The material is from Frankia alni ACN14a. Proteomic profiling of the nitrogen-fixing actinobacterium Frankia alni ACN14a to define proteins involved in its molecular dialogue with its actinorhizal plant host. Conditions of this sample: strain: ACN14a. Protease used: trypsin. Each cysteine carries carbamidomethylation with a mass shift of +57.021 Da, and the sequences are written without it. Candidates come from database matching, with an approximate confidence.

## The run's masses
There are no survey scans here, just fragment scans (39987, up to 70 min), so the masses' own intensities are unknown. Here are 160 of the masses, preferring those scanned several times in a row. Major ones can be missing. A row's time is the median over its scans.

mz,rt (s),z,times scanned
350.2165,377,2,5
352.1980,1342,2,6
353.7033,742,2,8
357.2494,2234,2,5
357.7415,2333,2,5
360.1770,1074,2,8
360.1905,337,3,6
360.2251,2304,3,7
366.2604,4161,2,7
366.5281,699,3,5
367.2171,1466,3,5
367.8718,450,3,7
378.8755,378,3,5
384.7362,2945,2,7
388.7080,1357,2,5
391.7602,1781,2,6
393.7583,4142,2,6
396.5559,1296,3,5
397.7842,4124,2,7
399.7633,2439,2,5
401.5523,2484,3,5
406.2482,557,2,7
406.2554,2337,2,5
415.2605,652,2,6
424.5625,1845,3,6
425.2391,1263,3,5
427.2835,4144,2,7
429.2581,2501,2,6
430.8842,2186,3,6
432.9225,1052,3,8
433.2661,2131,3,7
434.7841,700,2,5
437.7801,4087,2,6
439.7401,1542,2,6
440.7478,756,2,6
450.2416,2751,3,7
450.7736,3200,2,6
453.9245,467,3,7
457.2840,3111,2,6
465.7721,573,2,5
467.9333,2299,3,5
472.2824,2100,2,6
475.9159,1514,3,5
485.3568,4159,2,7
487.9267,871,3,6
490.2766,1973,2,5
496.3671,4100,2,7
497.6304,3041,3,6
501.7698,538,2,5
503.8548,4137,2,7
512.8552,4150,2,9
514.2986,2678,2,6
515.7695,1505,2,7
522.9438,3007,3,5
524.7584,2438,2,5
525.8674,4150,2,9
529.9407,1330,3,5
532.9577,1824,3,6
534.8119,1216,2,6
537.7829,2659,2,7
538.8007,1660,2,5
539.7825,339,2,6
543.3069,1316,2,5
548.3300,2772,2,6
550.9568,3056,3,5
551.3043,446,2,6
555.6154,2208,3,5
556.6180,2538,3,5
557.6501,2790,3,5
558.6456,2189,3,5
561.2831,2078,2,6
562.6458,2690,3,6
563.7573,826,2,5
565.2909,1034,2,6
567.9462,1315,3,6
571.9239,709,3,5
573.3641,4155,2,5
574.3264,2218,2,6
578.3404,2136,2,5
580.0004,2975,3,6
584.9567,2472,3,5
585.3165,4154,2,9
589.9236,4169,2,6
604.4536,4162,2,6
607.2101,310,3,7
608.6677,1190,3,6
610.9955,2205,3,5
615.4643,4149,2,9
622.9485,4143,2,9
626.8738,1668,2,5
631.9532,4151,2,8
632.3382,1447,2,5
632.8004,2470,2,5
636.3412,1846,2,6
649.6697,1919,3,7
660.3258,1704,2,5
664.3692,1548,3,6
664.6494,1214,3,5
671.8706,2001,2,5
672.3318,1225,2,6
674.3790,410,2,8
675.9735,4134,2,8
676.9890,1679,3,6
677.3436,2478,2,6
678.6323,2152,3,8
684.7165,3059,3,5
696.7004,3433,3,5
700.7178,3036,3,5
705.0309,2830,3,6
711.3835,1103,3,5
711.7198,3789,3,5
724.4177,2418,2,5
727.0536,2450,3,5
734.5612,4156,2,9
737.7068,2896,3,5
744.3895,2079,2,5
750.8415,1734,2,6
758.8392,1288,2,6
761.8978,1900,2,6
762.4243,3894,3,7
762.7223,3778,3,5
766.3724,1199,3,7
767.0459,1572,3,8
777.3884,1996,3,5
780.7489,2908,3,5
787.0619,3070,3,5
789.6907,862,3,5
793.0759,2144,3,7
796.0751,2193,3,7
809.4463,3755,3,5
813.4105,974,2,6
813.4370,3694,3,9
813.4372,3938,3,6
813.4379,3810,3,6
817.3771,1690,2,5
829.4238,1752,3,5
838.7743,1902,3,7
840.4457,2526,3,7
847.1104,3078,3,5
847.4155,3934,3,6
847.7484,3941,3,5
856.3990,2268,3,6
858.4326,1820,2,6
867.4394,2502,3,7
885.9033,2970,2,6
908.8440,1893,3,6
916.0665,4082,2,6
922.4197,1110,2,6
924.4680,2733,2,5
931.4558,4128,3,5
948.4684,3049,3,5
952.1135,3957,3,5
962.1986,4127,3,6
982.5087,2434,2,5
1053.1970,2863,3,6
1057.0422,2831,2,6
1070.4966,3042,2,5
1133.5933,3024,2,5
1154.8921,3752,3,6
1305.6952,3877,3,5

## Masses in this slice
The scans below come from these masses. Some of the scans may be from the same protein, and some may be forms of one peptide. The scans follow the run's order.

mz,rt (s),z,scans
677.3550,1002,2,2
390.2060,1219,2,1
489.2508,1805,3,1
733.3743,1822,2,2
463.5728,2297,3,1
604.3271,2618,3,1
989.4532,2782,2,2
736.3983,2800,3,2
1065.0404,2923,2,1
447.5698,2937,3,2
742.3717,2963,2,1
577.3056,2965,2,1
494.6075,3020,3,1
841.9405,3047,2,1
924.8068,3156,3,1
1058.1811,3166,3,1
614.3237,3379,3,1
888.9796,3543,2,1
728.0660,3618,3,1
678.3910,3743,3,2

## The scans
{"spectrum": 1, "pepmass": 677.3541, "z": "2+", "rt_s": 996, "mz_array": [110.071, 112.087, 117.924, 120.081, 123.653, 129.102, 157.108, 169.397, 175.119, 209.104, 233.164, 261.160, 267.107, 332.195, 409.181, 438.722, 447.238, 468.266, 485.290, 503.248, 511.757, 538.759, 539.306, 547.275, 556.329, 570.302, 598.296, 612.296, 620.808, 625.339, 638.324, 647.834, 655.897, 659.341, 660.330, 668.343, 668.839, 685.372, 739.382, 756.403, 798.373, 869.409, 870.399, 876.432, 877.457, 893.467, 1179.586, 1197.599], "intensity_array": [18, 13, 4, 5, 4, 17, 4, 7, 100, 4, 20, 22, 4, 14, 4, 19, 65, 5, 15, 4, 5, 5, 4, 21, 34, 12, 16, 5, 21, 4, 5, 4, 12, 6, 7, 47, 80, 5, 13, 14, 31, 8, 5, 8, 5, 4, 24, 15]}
Ions assigned:
mz,ion
175.12,y1
668.84,precursor-NH3^2+
447.24,y8^2+
668.34,precursor-H2O^2+
556.33,y5
798.37,b7
1179.59,b11
261.16,b2
547.28,y10^2+
620.81,y11^2+
233.16,a2
438.72,y8-NH3^2+
110.07,immonium H
598.30,b5
485.29,y4
756.40,y7
332.20,b3
739.38,y7-NH3
112.09,immonium R-NH3
570.30,a5
876.43,y8-NH3
869.41,b8
468.27,y4-NH3
120.08,immonium F
685.37,y6
612.30,y11-NH3^2+
511.76,y9^2+
538.76,y10-NH3^2+
157.11,y1-H2O
539.31,y5-NH3
893.47,y8
409.18,int AEHA
267.11,int EH
503.25,b10-H2O^2+
209.10,int HA
Ranked matches:
  LFAEHAEAPGRR - 99%

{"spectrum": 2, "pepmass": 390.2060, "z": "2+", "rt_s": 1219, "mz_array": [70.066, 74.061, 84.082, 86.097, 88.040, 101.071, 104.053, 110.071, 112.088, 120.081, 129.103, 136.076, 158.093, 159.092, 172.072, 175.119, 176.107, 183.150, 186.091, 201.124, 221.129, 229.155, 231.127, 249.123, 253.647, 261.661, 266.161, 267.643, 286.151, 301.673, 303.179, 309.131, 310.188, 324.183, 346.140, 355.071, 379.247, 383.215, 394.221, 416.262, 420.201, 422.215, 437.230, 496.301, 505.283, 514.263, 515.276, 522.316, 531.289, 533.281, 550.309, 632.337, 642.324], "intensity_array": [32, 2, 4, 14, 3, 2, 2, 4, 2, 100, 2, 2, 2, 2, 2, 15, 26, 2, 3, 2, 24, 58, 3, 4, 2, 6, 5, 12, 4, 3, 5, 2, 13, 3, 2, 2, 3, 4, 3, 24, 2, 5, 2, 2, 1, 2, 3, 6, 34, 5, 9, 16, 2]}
Ions assigned:
mz,ion
120.08,immonium F
531.29,y5
416.26,y4
221.13,a2
632.34,y6
175.12,y1
86.10,immonium L/I
303.18,y3
286.15,y3-NH3
249.12,b2
88.04,immonium D
514.26,y5-NH3
158.09,y1-NH3
112.09,immonium R-NH3
346.14,b3-H2O
74.06,immonium T
Ranked matches:
  FTDLAGR - 99%

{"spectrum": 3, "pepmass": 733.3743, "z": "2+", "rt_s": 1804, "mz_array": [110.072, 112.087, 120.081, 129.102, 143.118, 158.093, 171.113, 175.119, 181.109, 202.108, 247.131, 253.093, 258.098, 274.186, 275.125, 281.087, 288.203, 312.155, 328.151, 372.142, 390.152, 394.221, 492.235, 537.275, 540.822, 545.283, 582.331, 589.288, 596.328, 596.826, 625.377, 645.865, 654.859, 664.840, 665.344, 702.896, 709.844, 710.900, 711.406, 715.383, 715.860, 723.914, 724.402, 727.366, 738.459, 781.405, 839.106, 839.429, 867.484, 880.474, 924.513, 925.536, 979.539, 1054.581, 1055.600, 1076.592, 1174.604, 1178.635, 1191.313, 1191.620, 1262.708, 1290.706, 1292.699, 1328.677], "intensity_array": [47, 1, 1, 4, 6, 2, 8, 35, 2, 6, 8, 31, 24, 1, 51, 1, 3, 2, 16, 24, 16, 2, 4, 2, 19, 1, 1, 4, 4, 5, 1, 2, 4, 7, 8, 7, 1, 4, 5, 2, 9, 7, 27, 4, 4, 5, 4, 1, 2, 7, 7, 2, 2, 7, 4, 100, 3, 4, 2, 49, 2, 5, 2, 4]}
Ions assigned:
mz,ion
1076.59,y9
275.13,b2
1191.62,y10
110.07,immonium H
175.12,y1
253.09,int HD
372.14,b3-H2O
390.15,b3
665.34,y11^2+ M+1
247.13,a2
880.47,y7
664.84,y11^2+
781.41,y6
1328.68,y11
158.09,y1-NH3
537.28,y4
979.54,y8
312.16,int DPV
112.09,immonium R-NH3
Ranked matches:
  HHDPVVMIQAYR - 99%

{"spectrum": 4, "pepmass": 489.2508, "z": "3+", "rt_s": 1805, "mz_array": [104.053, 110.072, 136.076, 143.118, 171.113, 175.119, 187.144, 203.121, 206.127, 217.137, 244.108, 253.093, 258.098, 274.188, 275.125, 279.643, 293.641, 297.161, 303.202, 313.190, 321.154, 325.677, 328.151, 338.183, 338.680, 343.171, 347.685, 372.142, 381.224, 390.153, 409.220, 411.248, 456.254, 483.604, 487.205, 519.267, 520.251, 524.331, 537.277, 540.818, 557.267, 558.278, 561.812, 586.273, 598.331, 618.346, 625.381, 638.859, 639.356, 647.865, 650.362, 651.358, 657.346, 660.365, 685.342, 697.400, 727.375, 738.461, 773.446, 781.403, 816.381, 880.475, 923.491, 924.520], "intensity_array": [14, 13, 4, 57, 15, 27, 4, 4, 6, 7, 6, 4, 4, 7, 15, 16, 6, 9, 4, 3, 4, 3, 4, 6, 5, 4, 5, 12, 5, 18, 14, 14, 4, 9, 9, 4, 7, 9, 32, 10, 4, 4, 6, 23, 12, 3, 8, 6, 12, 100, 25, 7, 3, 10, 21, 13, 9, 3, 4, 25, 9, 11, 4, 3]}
Same neutral mass as scan 3, at another charge and at about the same time. The peaks in common include scan 3's b2, b3, y1, y4, y6 and y7.
Ions assigned:
mz,ion
537.28,y4
175.12,y1
650.36,y5
781.40,y6
586.27,b5
685.34,b6
390.15,b3
275.13,b2
409.22,y3
104.05,immonium M
110.07,immonium H
372.14,b3-H2O
880.48,y7
816.38,b7
487.21,b4
520.25,y4-NH3
244.11,b4^2+
338.18,y2
293.64,b5^2+
558.28,a5
343.17,b6^2+
321.15,y2-NH3
136.08,immonium Y
253.09,int HD
519.27,y4-H2O
657.35,a6
Ranked matches:
  HHDPVVMIQAYR - 99%
Probable co-eluting peptide: AVVDRGELTLHVR [z=3] - b2 171.11, y2 274.19, y3 411.25, y4 524.33, b6 598.33, y5 625.38, b7 727.38, y6 738.46

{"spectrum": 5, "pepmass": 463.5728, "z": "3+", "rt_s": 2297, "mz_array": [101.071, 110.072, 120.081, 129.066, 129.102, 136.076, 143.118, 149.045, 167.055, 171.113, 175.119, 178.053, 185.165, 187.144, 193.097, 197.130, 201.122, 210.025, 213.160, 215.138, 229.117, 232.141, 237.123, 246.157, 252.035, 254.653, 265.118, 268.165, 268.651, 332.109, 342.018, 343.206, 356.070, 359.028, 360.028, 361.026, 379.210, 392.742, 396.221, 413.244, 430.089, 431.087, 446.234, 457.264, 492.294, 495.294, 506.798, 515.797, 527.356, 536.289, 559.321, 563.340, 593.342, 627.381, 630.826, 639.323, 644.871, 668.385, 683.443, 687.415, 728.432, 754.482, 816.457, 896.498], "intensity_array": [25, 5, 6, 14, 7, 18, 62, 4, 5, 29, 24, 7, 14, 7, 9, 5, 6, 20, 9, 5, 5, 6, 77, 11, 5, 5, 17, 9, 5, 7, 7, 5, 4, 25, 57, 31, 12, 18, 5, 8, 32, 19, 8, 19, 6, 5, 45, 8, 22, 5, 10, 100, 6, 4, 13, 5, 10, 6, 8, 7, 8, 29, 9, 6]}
Ions assigned:
mz,ion
175.12,y1
379.21,y3
593.34,y5
120.08,immonium F
232.14,y2
492.29,y4
268.65,b4^2+
110.07,immonium H
Ranked matches:
  HREIMETIFGR - 90%

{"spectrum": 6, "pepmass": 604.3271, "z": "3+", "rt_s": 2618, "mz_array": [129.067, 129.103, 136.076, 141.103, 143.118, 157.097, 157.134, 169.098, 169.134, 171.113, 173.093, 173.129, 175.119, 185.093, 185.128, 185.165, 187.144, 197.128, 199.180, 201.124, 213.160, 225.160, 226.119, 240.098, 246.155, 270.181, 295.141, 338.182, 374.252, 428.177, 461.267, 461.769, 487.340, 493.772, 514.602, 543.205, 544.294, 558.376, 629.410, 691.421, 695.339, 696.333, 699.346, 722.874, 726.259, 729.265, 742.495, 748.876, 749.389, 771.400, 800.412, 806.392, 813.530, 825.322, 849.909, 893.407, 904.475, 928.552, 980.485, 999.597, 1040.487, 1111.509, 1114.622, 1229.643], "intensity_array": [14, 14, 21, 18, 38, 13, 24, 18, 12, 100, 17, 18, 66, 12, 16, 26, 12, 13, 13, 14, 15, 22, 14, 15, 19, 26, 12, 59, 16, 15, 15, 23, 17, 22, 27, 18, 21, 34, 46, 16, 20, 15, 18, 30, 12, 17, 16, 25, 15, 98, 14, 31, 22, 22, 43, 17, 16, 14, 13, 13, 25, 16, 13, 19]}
Ions assigned:
mz,ion
171.11,b2
771.40,y15^2+
629.41,y6
143.12,a2
558.38,y5
722.87,y14^2+
514.60,y15^3+
270.18,b3
813.53,y8
1229.64,y12
543.21,int PSQDD
487.34,y4
742.50,y7
374.25,y3
428.18,int PSQD
129.10,y1-H2O
928.55,y9
1114.62,y11
999.60,y10
Ranked matches:
  VAVPSQDDADALAAIARK - 99%

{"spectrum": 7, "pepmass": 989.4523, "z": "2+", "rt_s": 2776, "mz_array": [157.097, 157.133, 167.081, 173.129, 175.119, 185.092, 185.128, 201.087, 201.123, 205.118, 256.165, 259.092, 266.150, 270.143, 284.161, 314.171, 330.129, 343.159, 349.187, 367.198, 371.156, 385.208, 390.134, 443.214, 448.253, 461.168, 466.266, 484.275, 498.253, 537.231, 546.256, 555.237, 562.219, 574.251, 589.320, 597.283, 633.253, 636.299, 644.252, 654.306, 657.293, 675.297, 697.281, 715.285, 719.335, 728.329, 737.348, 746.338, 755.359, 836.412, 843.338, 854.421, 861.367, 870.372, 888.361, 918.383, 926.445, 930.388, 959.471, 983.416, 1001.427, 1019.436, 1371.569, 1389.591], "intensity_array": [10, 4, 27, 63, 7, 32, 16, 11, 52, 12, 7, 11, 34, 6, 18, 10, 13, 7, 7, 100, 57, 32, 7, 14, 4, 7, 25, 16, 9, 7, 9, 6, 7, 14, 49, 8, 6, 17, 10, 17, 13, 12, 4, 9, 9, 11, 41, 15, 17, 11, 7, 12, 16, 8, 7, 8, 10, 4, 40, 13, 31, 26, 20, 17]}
Ions assigned:
mz,ion
371.16,int DGTP
589.32,y6
959.47,y10
266.15,int PSV-H2O
385.21,int PSVT
1001.43,b10-H2O
1019.44,b10
1371.57,b14-H2O
284.16,int PSV
1389.59,b14
185.13,b2
861.37,b8
484.28,int PSVTV
746.34,b7
443.21,b4
574.25,b5
330.13,int AEE
657.29,b6-H2O
205.12,y2
675.30,b6
728.33,b7-H2O
314.17,b3
546.26,a5
918.38,b9
343.16,int GTPS
461.17,int AEEM
390.13,int EEM
157.13,a2
Ranked matches:
  LAEEMTADGTPSGEPSVTVS - 99%

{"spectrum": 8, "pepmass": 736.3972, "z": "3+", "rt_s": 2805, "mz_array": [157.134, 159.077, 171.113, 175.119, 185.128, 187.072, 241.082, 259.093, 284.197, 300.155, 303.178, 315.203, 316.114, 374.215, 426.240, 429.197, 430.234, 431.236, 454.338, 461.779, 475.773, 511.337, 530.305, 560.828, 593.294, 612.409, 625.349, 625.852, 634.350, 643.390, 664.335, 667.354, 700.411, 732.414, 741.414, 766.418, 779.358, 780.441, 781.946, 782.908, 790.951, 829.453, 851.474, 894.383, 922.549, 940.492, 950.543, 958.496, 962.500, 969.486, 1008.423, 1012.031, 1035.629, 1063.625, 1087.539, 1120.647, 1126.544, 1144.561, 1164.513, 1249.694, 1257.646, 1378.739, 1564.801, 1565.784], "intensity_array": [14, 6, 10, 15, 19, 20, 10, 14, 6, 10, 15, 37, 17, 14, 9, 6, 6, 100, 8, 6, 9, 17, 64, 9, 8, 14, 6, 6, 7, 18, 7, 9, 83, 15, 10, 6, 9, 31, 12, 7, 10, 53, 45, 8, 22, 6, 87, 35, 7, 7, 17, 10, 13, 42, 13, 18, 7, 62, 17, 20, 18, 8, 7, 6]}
Ions assigned:
mz,ion
431.24,y5
950.54,b10
700.41,y8
530.31,y6
1144.56,y12
829.45,y9
851.47,b9
1063.63,b11
958.50,y10
780.44,b8
922.55,a10
1249.69,b13
187.07,int DA
185.13,b2
643.39,y7
1257.65,y13
1120.65,b12
511.34,b5
316.11,int GEE
303.18,y3
175.12,y1
259.09,int EE
374.22,y4
157.13,a2
1087.54,y11
1035.63,a11
241.08,int EE-H2O
1012.03,y21^2+
300.16,int LGE
171.11,int AV
426.24,b9^2+
560.83,b12^2+
475.77,b10^2+
1378.74,b14
1126.54,y12-H2O
962.50,y20^2+
1564.80,b16
782.91,b16^2+
429.20,int LGEE
284.20,b3
159.08,int DA-CO
625.85,b13^2+ M+1
625.35,b13^2+
940.49,y10-H2O
Ranked matches:
  LAVARPGDAVLGEEEGLVGAGAR - 99%

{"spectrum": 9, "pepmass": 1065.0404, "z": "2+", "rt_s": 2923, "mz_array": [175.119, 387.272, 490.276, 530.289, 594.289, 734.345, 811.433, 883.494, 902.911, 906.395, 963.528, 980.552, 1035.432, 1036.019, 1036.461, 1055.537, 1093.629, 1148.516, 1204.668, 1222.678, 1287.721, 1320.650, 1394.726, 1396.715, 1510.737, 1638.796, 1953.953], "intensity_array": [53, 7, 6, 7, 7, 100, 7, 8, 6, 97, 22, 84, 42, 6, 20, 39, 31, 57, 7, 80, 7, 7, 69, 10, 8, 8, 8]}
Ions assigned: no ion series assigned
Ranked matches: unknown
A peptide near this m/z would explain some peaks: VFSREDGDELPPGVNELVR [z=2] - y1 175.12, y3 387.27, b4 490.28, b6 734.35, y8 883.49, b8 906.40, y9 980.55, b9 1035.43, y10 1093.63, b10 1148.52, y11 1222.68, y13 1394.73, y15 1638.80, b18 1953.95

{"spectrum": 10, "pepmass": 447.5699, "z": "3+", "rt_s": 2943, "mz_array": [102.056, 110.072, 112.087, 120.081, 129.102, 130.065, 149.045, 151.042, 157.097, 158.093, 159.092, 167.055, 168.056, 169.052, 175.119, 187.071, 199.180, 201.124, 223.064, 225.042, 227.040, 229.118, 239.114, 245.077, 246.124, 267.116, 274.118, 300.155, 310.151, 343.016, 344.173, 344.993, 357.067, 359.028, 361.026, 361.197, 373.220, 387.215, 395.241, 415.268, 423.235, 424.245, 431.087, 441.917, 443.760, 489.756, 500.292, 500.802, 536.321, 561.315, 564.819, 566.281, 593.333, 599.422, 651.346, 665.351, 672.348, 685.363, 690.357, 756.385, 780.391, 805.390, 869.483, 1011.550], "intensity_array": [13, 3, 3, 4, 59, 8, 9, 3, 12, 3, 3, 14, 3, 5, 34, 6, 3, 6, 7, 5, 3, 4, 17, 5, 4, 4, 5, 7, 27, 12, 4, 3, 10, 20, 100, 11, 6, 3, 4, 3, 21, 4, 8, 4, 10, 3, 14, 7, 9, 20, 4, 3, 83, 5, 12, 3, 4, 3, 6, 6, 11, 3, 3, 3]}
Ions assigned:
mz,ion
175.12,y1
310.15,b3
423.24,b4
561.32,y4
239.11,b2
102.06,immonium E
651.35,b6
361.20,y2
780.39,b7
536.32,b5
690.36,y5
344.17,y2-NH3
672.35,y5-H2O
395.24,a4
158.09,y1-NH3
110.07,immonium H
805.39,y6
159.09,immonium W
112.09,immonium R-NH3
Ranked matches:
  THALLDELSWR - 99%

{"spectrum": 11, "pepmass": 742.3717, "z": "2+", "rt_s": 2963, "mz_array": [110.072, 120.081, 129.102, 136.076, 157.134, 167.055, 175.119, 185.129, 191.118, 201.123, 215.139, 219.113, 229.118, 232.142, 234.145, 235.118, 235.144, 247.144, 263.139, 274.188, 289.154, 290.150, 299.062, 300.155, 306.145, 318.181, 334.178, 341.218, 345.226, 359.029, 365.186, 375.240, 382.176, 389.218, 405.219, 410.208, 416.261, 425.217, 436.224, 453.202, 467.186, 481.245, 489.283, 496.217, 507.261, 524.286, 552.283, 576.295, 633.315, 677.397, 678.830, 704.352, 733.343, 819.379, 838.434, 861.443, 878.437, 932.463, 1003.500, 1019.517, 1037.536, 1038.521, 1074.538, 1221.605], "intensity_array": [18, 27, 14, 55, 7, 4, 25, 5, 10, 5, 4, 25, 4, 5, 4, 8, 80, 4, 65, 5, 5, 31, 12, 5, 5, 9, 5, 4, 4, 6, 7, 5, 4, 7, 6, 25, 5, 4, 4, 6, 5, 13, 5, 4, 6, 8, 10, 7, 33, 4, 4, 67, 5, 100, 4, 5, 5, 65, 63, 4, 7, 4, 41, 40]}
Ions assigned:
mz,ion
819.38,y8
235.14,a2
704.35,y7
263.14,b2
932.46,y9
1003.50,y10
136.08,immonium Y
1074.54,y11
1221.61,y12
633.32,y6
290.15,int FAA
120.08,immonium F
219.11,int FA
175.12,y1
410.21,b3
481.25,b4
552.28,b5
191.12,int FA-CO
318.18,int VFA
524.29,a5
389.22,int VFAA
157.13,int AI-CO
576.30,y5
185.13,int AI
201.12,int ID-CO
300.16,int AID
416.26,y4
274.19,y2
345.23,y3
247.14,int VF
229.12,int ID
Ranked matches:
  YVFAAIDAGCAAVR - 99%

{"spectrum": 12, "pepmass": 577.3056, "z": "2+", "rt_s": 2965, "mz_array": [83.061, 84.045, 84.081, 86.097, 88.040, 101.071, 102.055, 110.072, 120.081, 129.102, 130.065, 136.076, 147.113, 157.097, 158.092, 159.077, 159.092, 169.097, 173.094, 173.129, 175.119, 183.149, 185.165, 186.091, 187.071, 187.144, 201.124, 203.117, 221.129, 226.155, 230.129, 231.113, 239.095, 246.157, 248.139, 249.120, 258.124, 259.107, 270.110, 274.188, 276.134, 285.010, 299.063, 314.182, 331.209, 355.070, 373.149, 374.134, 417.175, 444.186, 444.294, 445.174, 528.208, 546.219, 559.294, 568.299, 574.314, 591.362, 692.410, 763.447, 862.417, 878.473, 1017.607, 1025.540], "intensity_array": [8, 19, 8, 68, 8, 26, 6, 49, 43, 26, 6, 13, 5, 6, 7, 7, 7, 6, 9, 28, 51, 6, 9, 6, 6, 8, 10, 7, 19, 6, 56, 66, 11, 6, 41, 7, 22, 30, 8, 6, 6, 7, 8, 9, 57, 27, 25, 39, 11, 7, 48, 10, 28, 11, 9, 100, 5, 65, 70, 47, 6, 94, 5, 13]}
Ions assigned:
mz,ion
568.30,precursor-H2O^2+
878.47,y8
692.41,y6
86.10,immonium L/I
591.36,y5
331.21,y3
175.12,y1
444.29,y4
763.45,y7
120.08,immonium F
248.14,a2
374.13,b3-NH3
259.11,b2-NH3
101.07,a1
129.10,int GV-CO
373.15,b3-H2O
258.12,b2-H2O
84.05,immonium Q-NH3
1025.54,y9
546.22,b5-NH3
445.17,b4-NH3
173.09,int AT
314.18,y3-NH3
88.04,immonium D
158.09,y1-NH3
159.08,int DA-CO
444.19,b4-H2O
276.13,b2
187.07,int DA
274.19,y2
862.42,b8-H2O
157.10,int GV
Ranked matches:
  QFDATFIGVR - 99%

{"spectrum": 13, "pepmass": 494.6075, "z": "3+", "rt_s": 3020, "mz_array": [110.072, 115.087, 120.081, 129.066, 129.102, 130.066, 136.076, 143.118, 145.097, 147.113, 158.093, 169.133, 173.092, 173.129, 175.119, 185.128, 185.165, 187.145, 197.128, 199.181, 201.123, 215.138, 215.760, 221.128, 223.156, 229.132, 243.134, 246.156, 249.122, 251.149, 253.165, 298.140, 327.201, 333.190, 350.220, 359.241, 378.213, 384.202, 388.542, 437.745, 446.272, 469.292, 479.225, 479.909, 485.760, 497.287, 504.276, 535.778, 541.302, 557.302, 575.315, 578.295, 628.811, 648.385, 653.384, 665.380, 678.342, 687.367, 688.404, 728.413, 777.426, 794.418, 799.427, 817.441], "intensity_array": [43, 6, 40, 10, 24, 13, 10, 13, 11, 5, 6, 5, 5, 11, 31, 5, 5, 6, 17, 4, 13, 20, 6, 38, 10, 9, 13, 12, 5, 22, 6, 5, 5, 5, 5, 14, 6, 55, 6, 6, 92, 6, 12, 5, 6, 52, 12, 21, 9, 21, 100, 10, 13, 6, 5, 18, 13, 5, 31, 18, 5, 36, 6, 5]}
Ions assigned:
mz,ion
575.32,y5
446.27,y4
384.20,b3
497.29,b4
110.07,immonium H
120.08,immonium F
794.42,b7
688.40,y6
251.15,int HL
557.30,y5-H2O
215.14,int EL-CO
665.38,b6
359.24,y3
201.12,int SL
243.13,int EL
246.16,y2
173.13,int SL-CO
223.16,int HL-CO
541.30,y10-NH3^2+
229.13,b2-H2O
469.29,a4
799.43,y7-H2O
817.44,y7
350.22,int VHL
298.14,int PAE
333.19,b6^2+
Ranked matches:
  FVHLPAELESLRA - 99%

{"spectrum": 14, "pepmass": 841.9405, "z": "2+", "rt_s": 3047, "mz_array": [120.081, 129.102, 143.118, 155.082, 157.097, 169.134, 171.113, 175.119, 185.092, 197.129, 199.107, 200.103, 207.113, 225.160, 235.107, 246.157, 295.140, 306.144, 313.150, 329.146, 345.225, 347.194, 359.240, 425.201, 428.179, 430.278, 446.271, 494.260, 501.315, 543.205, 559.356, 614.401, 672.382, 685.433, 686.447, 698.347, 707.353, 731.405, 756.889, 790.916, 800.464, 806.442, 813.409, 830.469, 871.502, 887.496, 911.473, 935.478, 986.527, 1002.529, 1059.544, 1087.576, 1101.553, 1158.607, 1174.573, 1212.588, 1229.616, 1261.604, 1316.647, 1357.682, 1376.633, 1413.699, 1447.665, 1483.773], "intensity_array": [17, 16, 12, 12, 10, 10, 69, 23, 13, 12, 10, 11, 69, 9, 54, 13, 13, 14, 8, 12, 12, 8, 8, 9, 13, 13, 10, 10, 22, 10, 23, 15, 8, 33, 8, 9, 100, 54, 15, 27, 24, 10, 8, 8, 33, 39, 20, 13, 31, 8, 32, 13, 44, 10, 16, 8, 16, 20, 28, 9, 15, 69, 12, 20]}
Against scan 6, this peptide measures about 128.09 Da lighter. Shared peaks include scan 6's b2. Moved by the same mass: that scan's y3 to 246.16 (y2 here), y4 to 359.24 (y3 here), y5 to 430.28 (y4 here), y6 to 501.32 (y5 here), y7 to 614.40 (y6 here).
Ions assigned:
mz,ion
707.35,y14^2+
171.11,b2
1413.70,y14
1101.55,y11
871.50,y9
685.43,y7
986.53,y10
1316.65,y13
800.46,y8
175.12,y1
501.32,y5
1229.62,y12
614.40,y6
756.89,y15^2+
430.28,y4
295.14,int PSQ-H2O
246.16,y2
185.09,int PS
428.18,int PSQD
143.12,a2
197.13,int VP
169.13,int VP-CO
157.10,int PS-CO
543.21,int PSQDD
698.35,y14-H2O^2+
313.15,int PSQ
1212.59,y12-NH3
359.24,y3
Ranked matches:
  VAVPSQDDADALAAIAR - 99%

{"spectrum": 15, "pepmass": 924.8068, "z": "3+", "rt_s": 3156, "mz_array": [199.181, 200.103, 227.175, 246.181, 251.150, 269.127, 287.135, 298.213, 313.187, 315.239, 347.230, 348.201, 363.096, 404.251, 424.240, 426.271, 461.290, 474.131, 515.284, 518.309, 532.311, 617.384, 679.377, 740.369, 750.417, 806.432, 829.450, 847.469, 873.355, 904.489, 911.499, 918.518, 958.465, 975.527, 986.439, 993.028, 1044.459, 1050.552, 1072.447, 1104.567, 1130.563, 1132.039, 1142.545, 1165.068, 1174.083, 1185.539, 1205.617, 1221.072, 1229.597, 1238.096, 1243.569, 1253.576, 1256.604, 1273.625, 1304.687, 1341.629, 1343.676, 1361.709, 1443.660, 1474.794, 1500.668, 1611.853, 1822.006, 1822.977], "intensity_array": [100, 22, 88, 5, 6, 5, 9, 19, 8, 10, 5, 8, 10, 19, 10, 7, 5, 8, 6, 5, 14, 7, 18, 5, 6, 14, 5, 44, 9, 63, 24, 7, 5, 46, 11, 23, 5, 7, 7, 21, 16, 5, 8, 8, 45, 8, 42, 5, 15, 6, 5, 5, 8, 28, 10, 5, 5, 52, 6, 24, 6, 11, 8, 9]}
Ions assigned:
mz,ion
199.18,a2
227.18,b2
904.49,y9
1361.71,y14
975.53,y10
1174.08,y22^2+
847.47,y8
1205.62,y12
1273.63,y24^2+
911.50,y18^2+
1474.79,y15
993.03,y19^2+
200.10,int AQ
1104.57,y11
404.25,y4
298.21,b3
679.38,y6
1130.56,y21^2+
1229.60,y23-NH3^2+
532.31,y5
806.43,y16^2+
1611.85,y16
1304.69,y13
424.24,y8^2+
363.10,int SCD
287.14,int AQS
313.19,int LAQ
1822.01,y18
348.20,int PLH
1165.07,y22-H2O^2+
426.27,b4
1050.55,y20^2+
515.28,y5-NH3
1238.10,y23^2+
750.42,y7
251.15,int LH
829.45,y8-H2O
246.18,y2
461.29,int PLHL
518.31,int PLHLG
269.13,int AQS-H2O
347.23,y3
Ranked matches:
  LLAQSCDYPLHLGVTEAGPAFQGTVK - 99%

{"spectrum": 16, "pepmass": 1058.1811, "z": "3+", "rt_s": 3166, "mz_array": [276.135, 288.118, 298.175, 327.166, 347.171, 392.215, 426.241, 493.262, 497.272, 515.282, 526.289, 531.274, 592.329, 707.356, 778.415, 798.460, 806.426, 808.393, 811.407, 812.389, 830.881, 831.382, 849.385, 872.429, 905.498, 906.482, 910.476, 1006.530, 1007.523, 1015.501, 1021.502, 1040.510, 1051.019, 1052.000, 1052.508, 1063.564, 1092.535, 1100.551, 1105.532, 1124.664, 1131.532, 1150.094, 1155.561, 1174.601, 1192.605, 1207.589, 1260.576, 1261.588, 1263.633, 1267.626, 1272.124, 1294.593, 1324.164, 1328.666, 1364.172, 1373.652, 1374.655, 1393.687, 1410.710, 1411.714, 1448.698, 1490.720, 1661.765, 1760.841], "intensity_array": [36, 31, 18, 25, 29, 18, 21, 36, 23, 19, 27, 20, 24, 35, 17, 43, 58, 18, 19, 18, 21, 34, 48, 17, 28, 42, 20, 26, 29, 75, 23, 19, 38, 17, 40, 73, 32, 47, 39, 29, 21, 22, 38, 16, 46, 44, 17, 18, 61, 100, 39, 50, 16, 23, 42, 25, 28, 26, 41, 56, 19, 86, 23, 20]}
Ions assigned:
mz,ion
1490.72,y14
1294.59,y12
906.48,y8
276.14,b2
1092.54,y10
288.12,int ADT
347.17,b3
1021.50,y9
1131.53,y21^2+
1760.84,b16-H2O
910.48,b8
1448.70,y27^2+
811.41,b7
1040.51,b19^2+
298.18,int TPV
Ranked matches:
  FQAVDLHVESKPDNTPVSDADTAVESMIR as its M+1 isotope - 90%

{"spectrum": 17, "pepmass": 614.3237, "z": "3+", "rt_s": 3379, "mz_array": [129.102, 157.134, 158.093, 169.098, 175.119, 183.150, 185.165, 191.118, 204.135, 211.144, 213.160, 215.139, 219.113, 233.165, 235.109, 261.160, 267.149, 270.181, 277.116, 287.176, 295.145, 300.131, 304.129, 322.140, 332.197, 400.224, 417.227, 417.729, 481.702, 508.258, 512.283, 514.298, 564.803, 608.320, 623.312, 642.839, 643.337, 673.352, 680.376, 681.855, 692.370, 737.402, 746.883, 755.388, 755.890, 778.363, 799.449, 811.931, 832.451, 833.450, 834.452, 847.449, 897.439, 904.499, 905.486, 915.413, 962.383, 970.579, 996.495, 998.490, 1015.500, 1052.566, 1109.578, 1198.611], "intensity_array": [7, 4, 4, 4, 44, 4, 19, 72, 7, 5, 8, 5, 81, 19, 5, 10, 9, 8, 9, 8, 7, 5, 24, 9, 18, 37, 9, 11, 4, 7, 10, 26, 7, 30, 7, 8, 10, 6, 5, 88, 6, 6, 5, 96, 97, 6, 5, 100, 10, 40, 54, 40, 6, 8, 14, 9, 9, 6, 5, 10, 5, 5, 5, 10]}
Ions assigned:
mz,ion
811.93,y13^2+
755.89,y12^2+ M+1
755.39,y12^2+
681.86,y11^2+
219.11,b2
191.12,a2
175.12,y1
847.45,y14^2+
400.22,y6^2+
608.32,y10^2+
514.30,y4
233.17,int LF-CO
332.20,b3
643.34,y5
998.49,y8-NH3
261.16,int LF
267.15,int FF-CO
564.80,y9^2+
508.26,y8^2+
295.15,int FF
897.44,y7-NH3
215.14,int LT
211.14,int PL
799.45,y6
235.11,int FS
183.15,int PL-CO
158.09,y1-NH3
Ranked matches:
  FALFFSLTDREPLER - 99%

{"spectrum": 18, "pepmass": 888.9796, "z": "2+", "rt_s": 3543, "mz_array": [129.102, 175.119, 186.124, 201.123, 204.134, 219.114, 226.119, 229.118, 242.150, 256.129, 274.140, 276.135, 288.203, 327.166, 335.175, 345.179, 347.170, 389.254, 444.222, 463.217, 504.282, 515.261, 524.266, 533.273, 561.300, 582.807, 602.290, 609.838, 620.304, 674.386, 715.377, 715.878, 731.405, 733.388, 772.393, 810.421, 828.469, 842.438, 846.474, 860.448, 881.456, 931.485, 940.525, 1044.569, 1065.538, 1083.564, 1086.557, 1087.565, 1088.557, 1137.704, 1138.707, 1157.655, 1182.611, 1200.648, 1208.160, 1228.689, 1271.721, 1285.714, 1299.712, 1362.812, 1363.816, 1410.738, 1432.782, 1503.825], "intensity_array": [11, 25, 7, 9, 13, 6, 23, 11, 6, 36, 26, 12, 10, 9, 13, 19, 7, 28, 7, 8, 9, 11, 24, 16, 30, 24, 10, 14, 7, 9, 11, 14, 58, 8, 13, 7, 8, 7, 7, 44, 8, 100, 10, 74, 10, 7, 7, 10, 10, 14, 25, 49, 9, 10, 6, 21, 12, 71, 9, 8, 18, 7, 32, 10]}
Ions assigned:
mz,ion
931.49,y9
1044.57,y10
1285.71,y13
731.41,y7
1157.66,y11
860.45,y8
256.13,b3-H2O
1432.78,y14
561.30,y5
389.25,y3
274.14,b3
175.12,y1
1228.69,y12
345.18,b4
276.14,int AFG
715.38,b8-H2O
1503.83,y15
288.20,y2
602.29,b7-H2O
674.39,y6
504.28,y4
327.17,b4-H2O
828.47,b9-H2O
733.39,b8
620.30,b7
846.47,b9
347.17,int AFGA
842.44,y8-H2O
242.15,int GAL
219.11,int AF
Ranked matches:
  SSVAFGALLAEGIGDTIR - 99%
Probable co-eluting peptide: HYLEGPLATTVVEMMS [z=2] - b7 810.42, b8 881.46, b11 1182.61, b13 1410.74

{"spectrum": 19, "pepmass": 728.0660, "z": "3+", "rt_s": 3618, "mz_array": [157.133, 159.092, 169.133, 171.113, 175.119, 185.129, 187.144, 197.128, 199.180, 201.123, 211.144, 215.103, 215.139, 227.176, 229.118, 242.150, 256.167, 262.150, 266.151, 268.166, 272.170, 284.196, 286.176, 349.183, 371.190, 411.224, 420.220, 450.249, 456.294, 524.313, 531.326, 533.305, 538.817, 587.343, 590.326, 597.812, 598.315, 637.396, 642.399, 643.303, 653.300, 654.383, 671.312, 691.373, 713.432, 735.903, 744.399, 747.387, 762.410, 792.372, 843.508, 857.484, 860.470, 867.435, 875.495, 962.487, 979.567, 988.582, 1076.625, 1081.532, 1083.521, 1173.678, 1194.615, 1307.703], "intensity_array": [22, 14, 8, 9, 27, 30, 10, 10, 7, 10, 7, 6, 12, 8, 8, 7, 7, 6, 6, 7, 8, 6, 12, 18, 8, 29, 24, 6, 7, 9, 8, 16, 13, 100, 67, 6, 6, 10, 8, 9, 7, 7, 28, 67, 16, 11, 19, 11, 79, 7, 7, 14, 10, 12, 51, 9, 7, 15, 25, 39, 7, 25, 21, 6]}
Ions assigned:
mz,ion
762.41,y8
590.33,y6
691.37,y7
875.50,y9
1081.53,b11
185.13,b2
411.22,int PVVD
671.31,b7
175.12,y1
420.22,y4
157.13,a2
1194.62,b12
744.40,y8-H2O
349.18,y3
533.31,y5
988.58,y10
159.09,immonium W
857.48,y9-H2O
286.18,int LAT
867.44,b9
197.13,int PV
201.12,int DL-CO
637.40,int PVVDLL
169.13,int PV-CO
371.19,b4
227.18,int LL
229.12,int DL
268.17,int LAT-H2O
653.30,b7-H2O
199.18,int LL-CO
242.15,int GLA
256.17,b3
1307.70,b13
262.15,y2
215.10,int VD
Ranked matches:
  LAADGGWPVVDLLLATGLASSR - 99%
Probable co-eluting peptide: GLLPPGFVLLGFAR [z=2] - b2 171.11, b3 284.20, y4 450.25, y9 979.57, y10 1076.63, y11 1173.68

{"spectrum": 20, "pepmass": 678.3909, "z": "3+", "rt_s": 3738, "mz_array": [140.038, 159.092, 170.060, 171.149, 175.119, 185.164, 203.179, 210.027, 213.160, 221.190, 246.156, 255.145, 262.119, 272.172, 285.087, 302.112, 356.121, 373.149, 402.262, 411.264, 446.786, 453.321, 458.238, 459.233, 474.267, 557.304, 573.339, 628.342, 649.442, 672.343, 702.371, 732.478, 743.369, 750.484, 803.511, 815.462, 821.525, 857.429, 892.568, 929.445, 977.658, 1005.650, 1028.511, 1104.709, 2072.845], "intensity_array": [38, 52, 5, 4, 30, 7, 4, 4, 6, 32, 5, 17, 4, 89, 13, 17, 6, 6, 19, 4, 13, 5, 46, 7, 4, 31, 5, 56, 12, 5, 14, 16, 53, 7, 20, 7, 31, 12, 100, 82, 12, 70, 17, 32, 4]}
Ions assigned: no ion series assigned
Ranked matches: none found

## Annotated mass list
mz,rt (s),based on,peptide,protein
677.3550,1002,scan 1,LFAEHAEAPGRR,tyrS
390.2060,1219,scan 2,FTDLAGR,Histidinol-phosphatase (Q0RD32)
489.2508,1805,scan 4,HHDPVVMIQAYR,ispG
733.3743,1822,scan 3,HHDPVVMIQAYR,ispG
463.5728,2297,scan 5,HREIMETIFGR,tyrS
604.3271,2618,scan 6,VAVPSQDDADALAAIARK,ispG
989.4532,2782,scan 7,LAEEMTADGTPSGEPSVTVS,ispG
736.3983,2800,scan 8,LAVARPGDAVLGEEEGLVGAGAR,Histidinol-phosphatase (Q0RD32)
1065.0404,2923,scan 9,unknown,-
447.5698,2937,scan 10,THALLDELSWR,tyrS
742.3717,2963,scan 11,YVFAAIDAGCAAVR,ispG
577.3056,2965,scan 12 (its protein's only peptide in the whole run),QFDATFIGVR,Secreted protein putative Thioredoxin-like domain (Q0RQJ2) (rests on one peptide)
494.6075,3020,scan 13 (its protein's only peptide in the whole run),FVHLPAELESLRA,Polysaccharide deacetylase putative secreted protein (Q0RKU7) (rests on one peptide)
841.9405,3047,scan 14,VAVPSQDDADALAAIAR,ispG
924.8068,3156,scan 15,LLAQSCDYPLHLGVTEAGPAFQGTVK,ispG
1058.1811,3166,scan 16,FQAVDLHVESKPDNTPVSDADTAVESMIR as its M+1 isotope,Histidinol-phosphatase (Q0RD32)
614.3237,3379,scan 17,FALFFSLTDREPLER,tyrS
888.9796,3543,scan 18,SSVAFGALLAEGIGDTIR,ispG
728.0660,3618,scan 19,LAADGGWPVVDLLLATGLASSR,tyrS
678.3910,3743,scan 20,unknown,-

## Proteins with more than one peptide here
- Scans 1, 5, 10, 17 and 19: 5 peptides of Tyrosine--tRNA ligase (tyrS, Q0RCE1). These scans cover residues 2-12, 103-113, 271-297 and 357-378 of its 429 residues.
- Scans 2, 8 and 16: 3 peptides of Histidinol-phosphatase (FRAAL6017, Q0RD32). These scans cover residues 36-64, 67-89 and 240-246 of its 271 residues.
- Scans 3, 4, 6, 7, 11, 14, 15 and 18: 7 peptides of 4-hydroxy-3-methylbut-2-en-1-yl diphosphate synthase (flavodoxin) (ispG, Q0RDR2). These scans cover residues 70-87, 102-115, 192-247 and 365-384 of its 384 residues.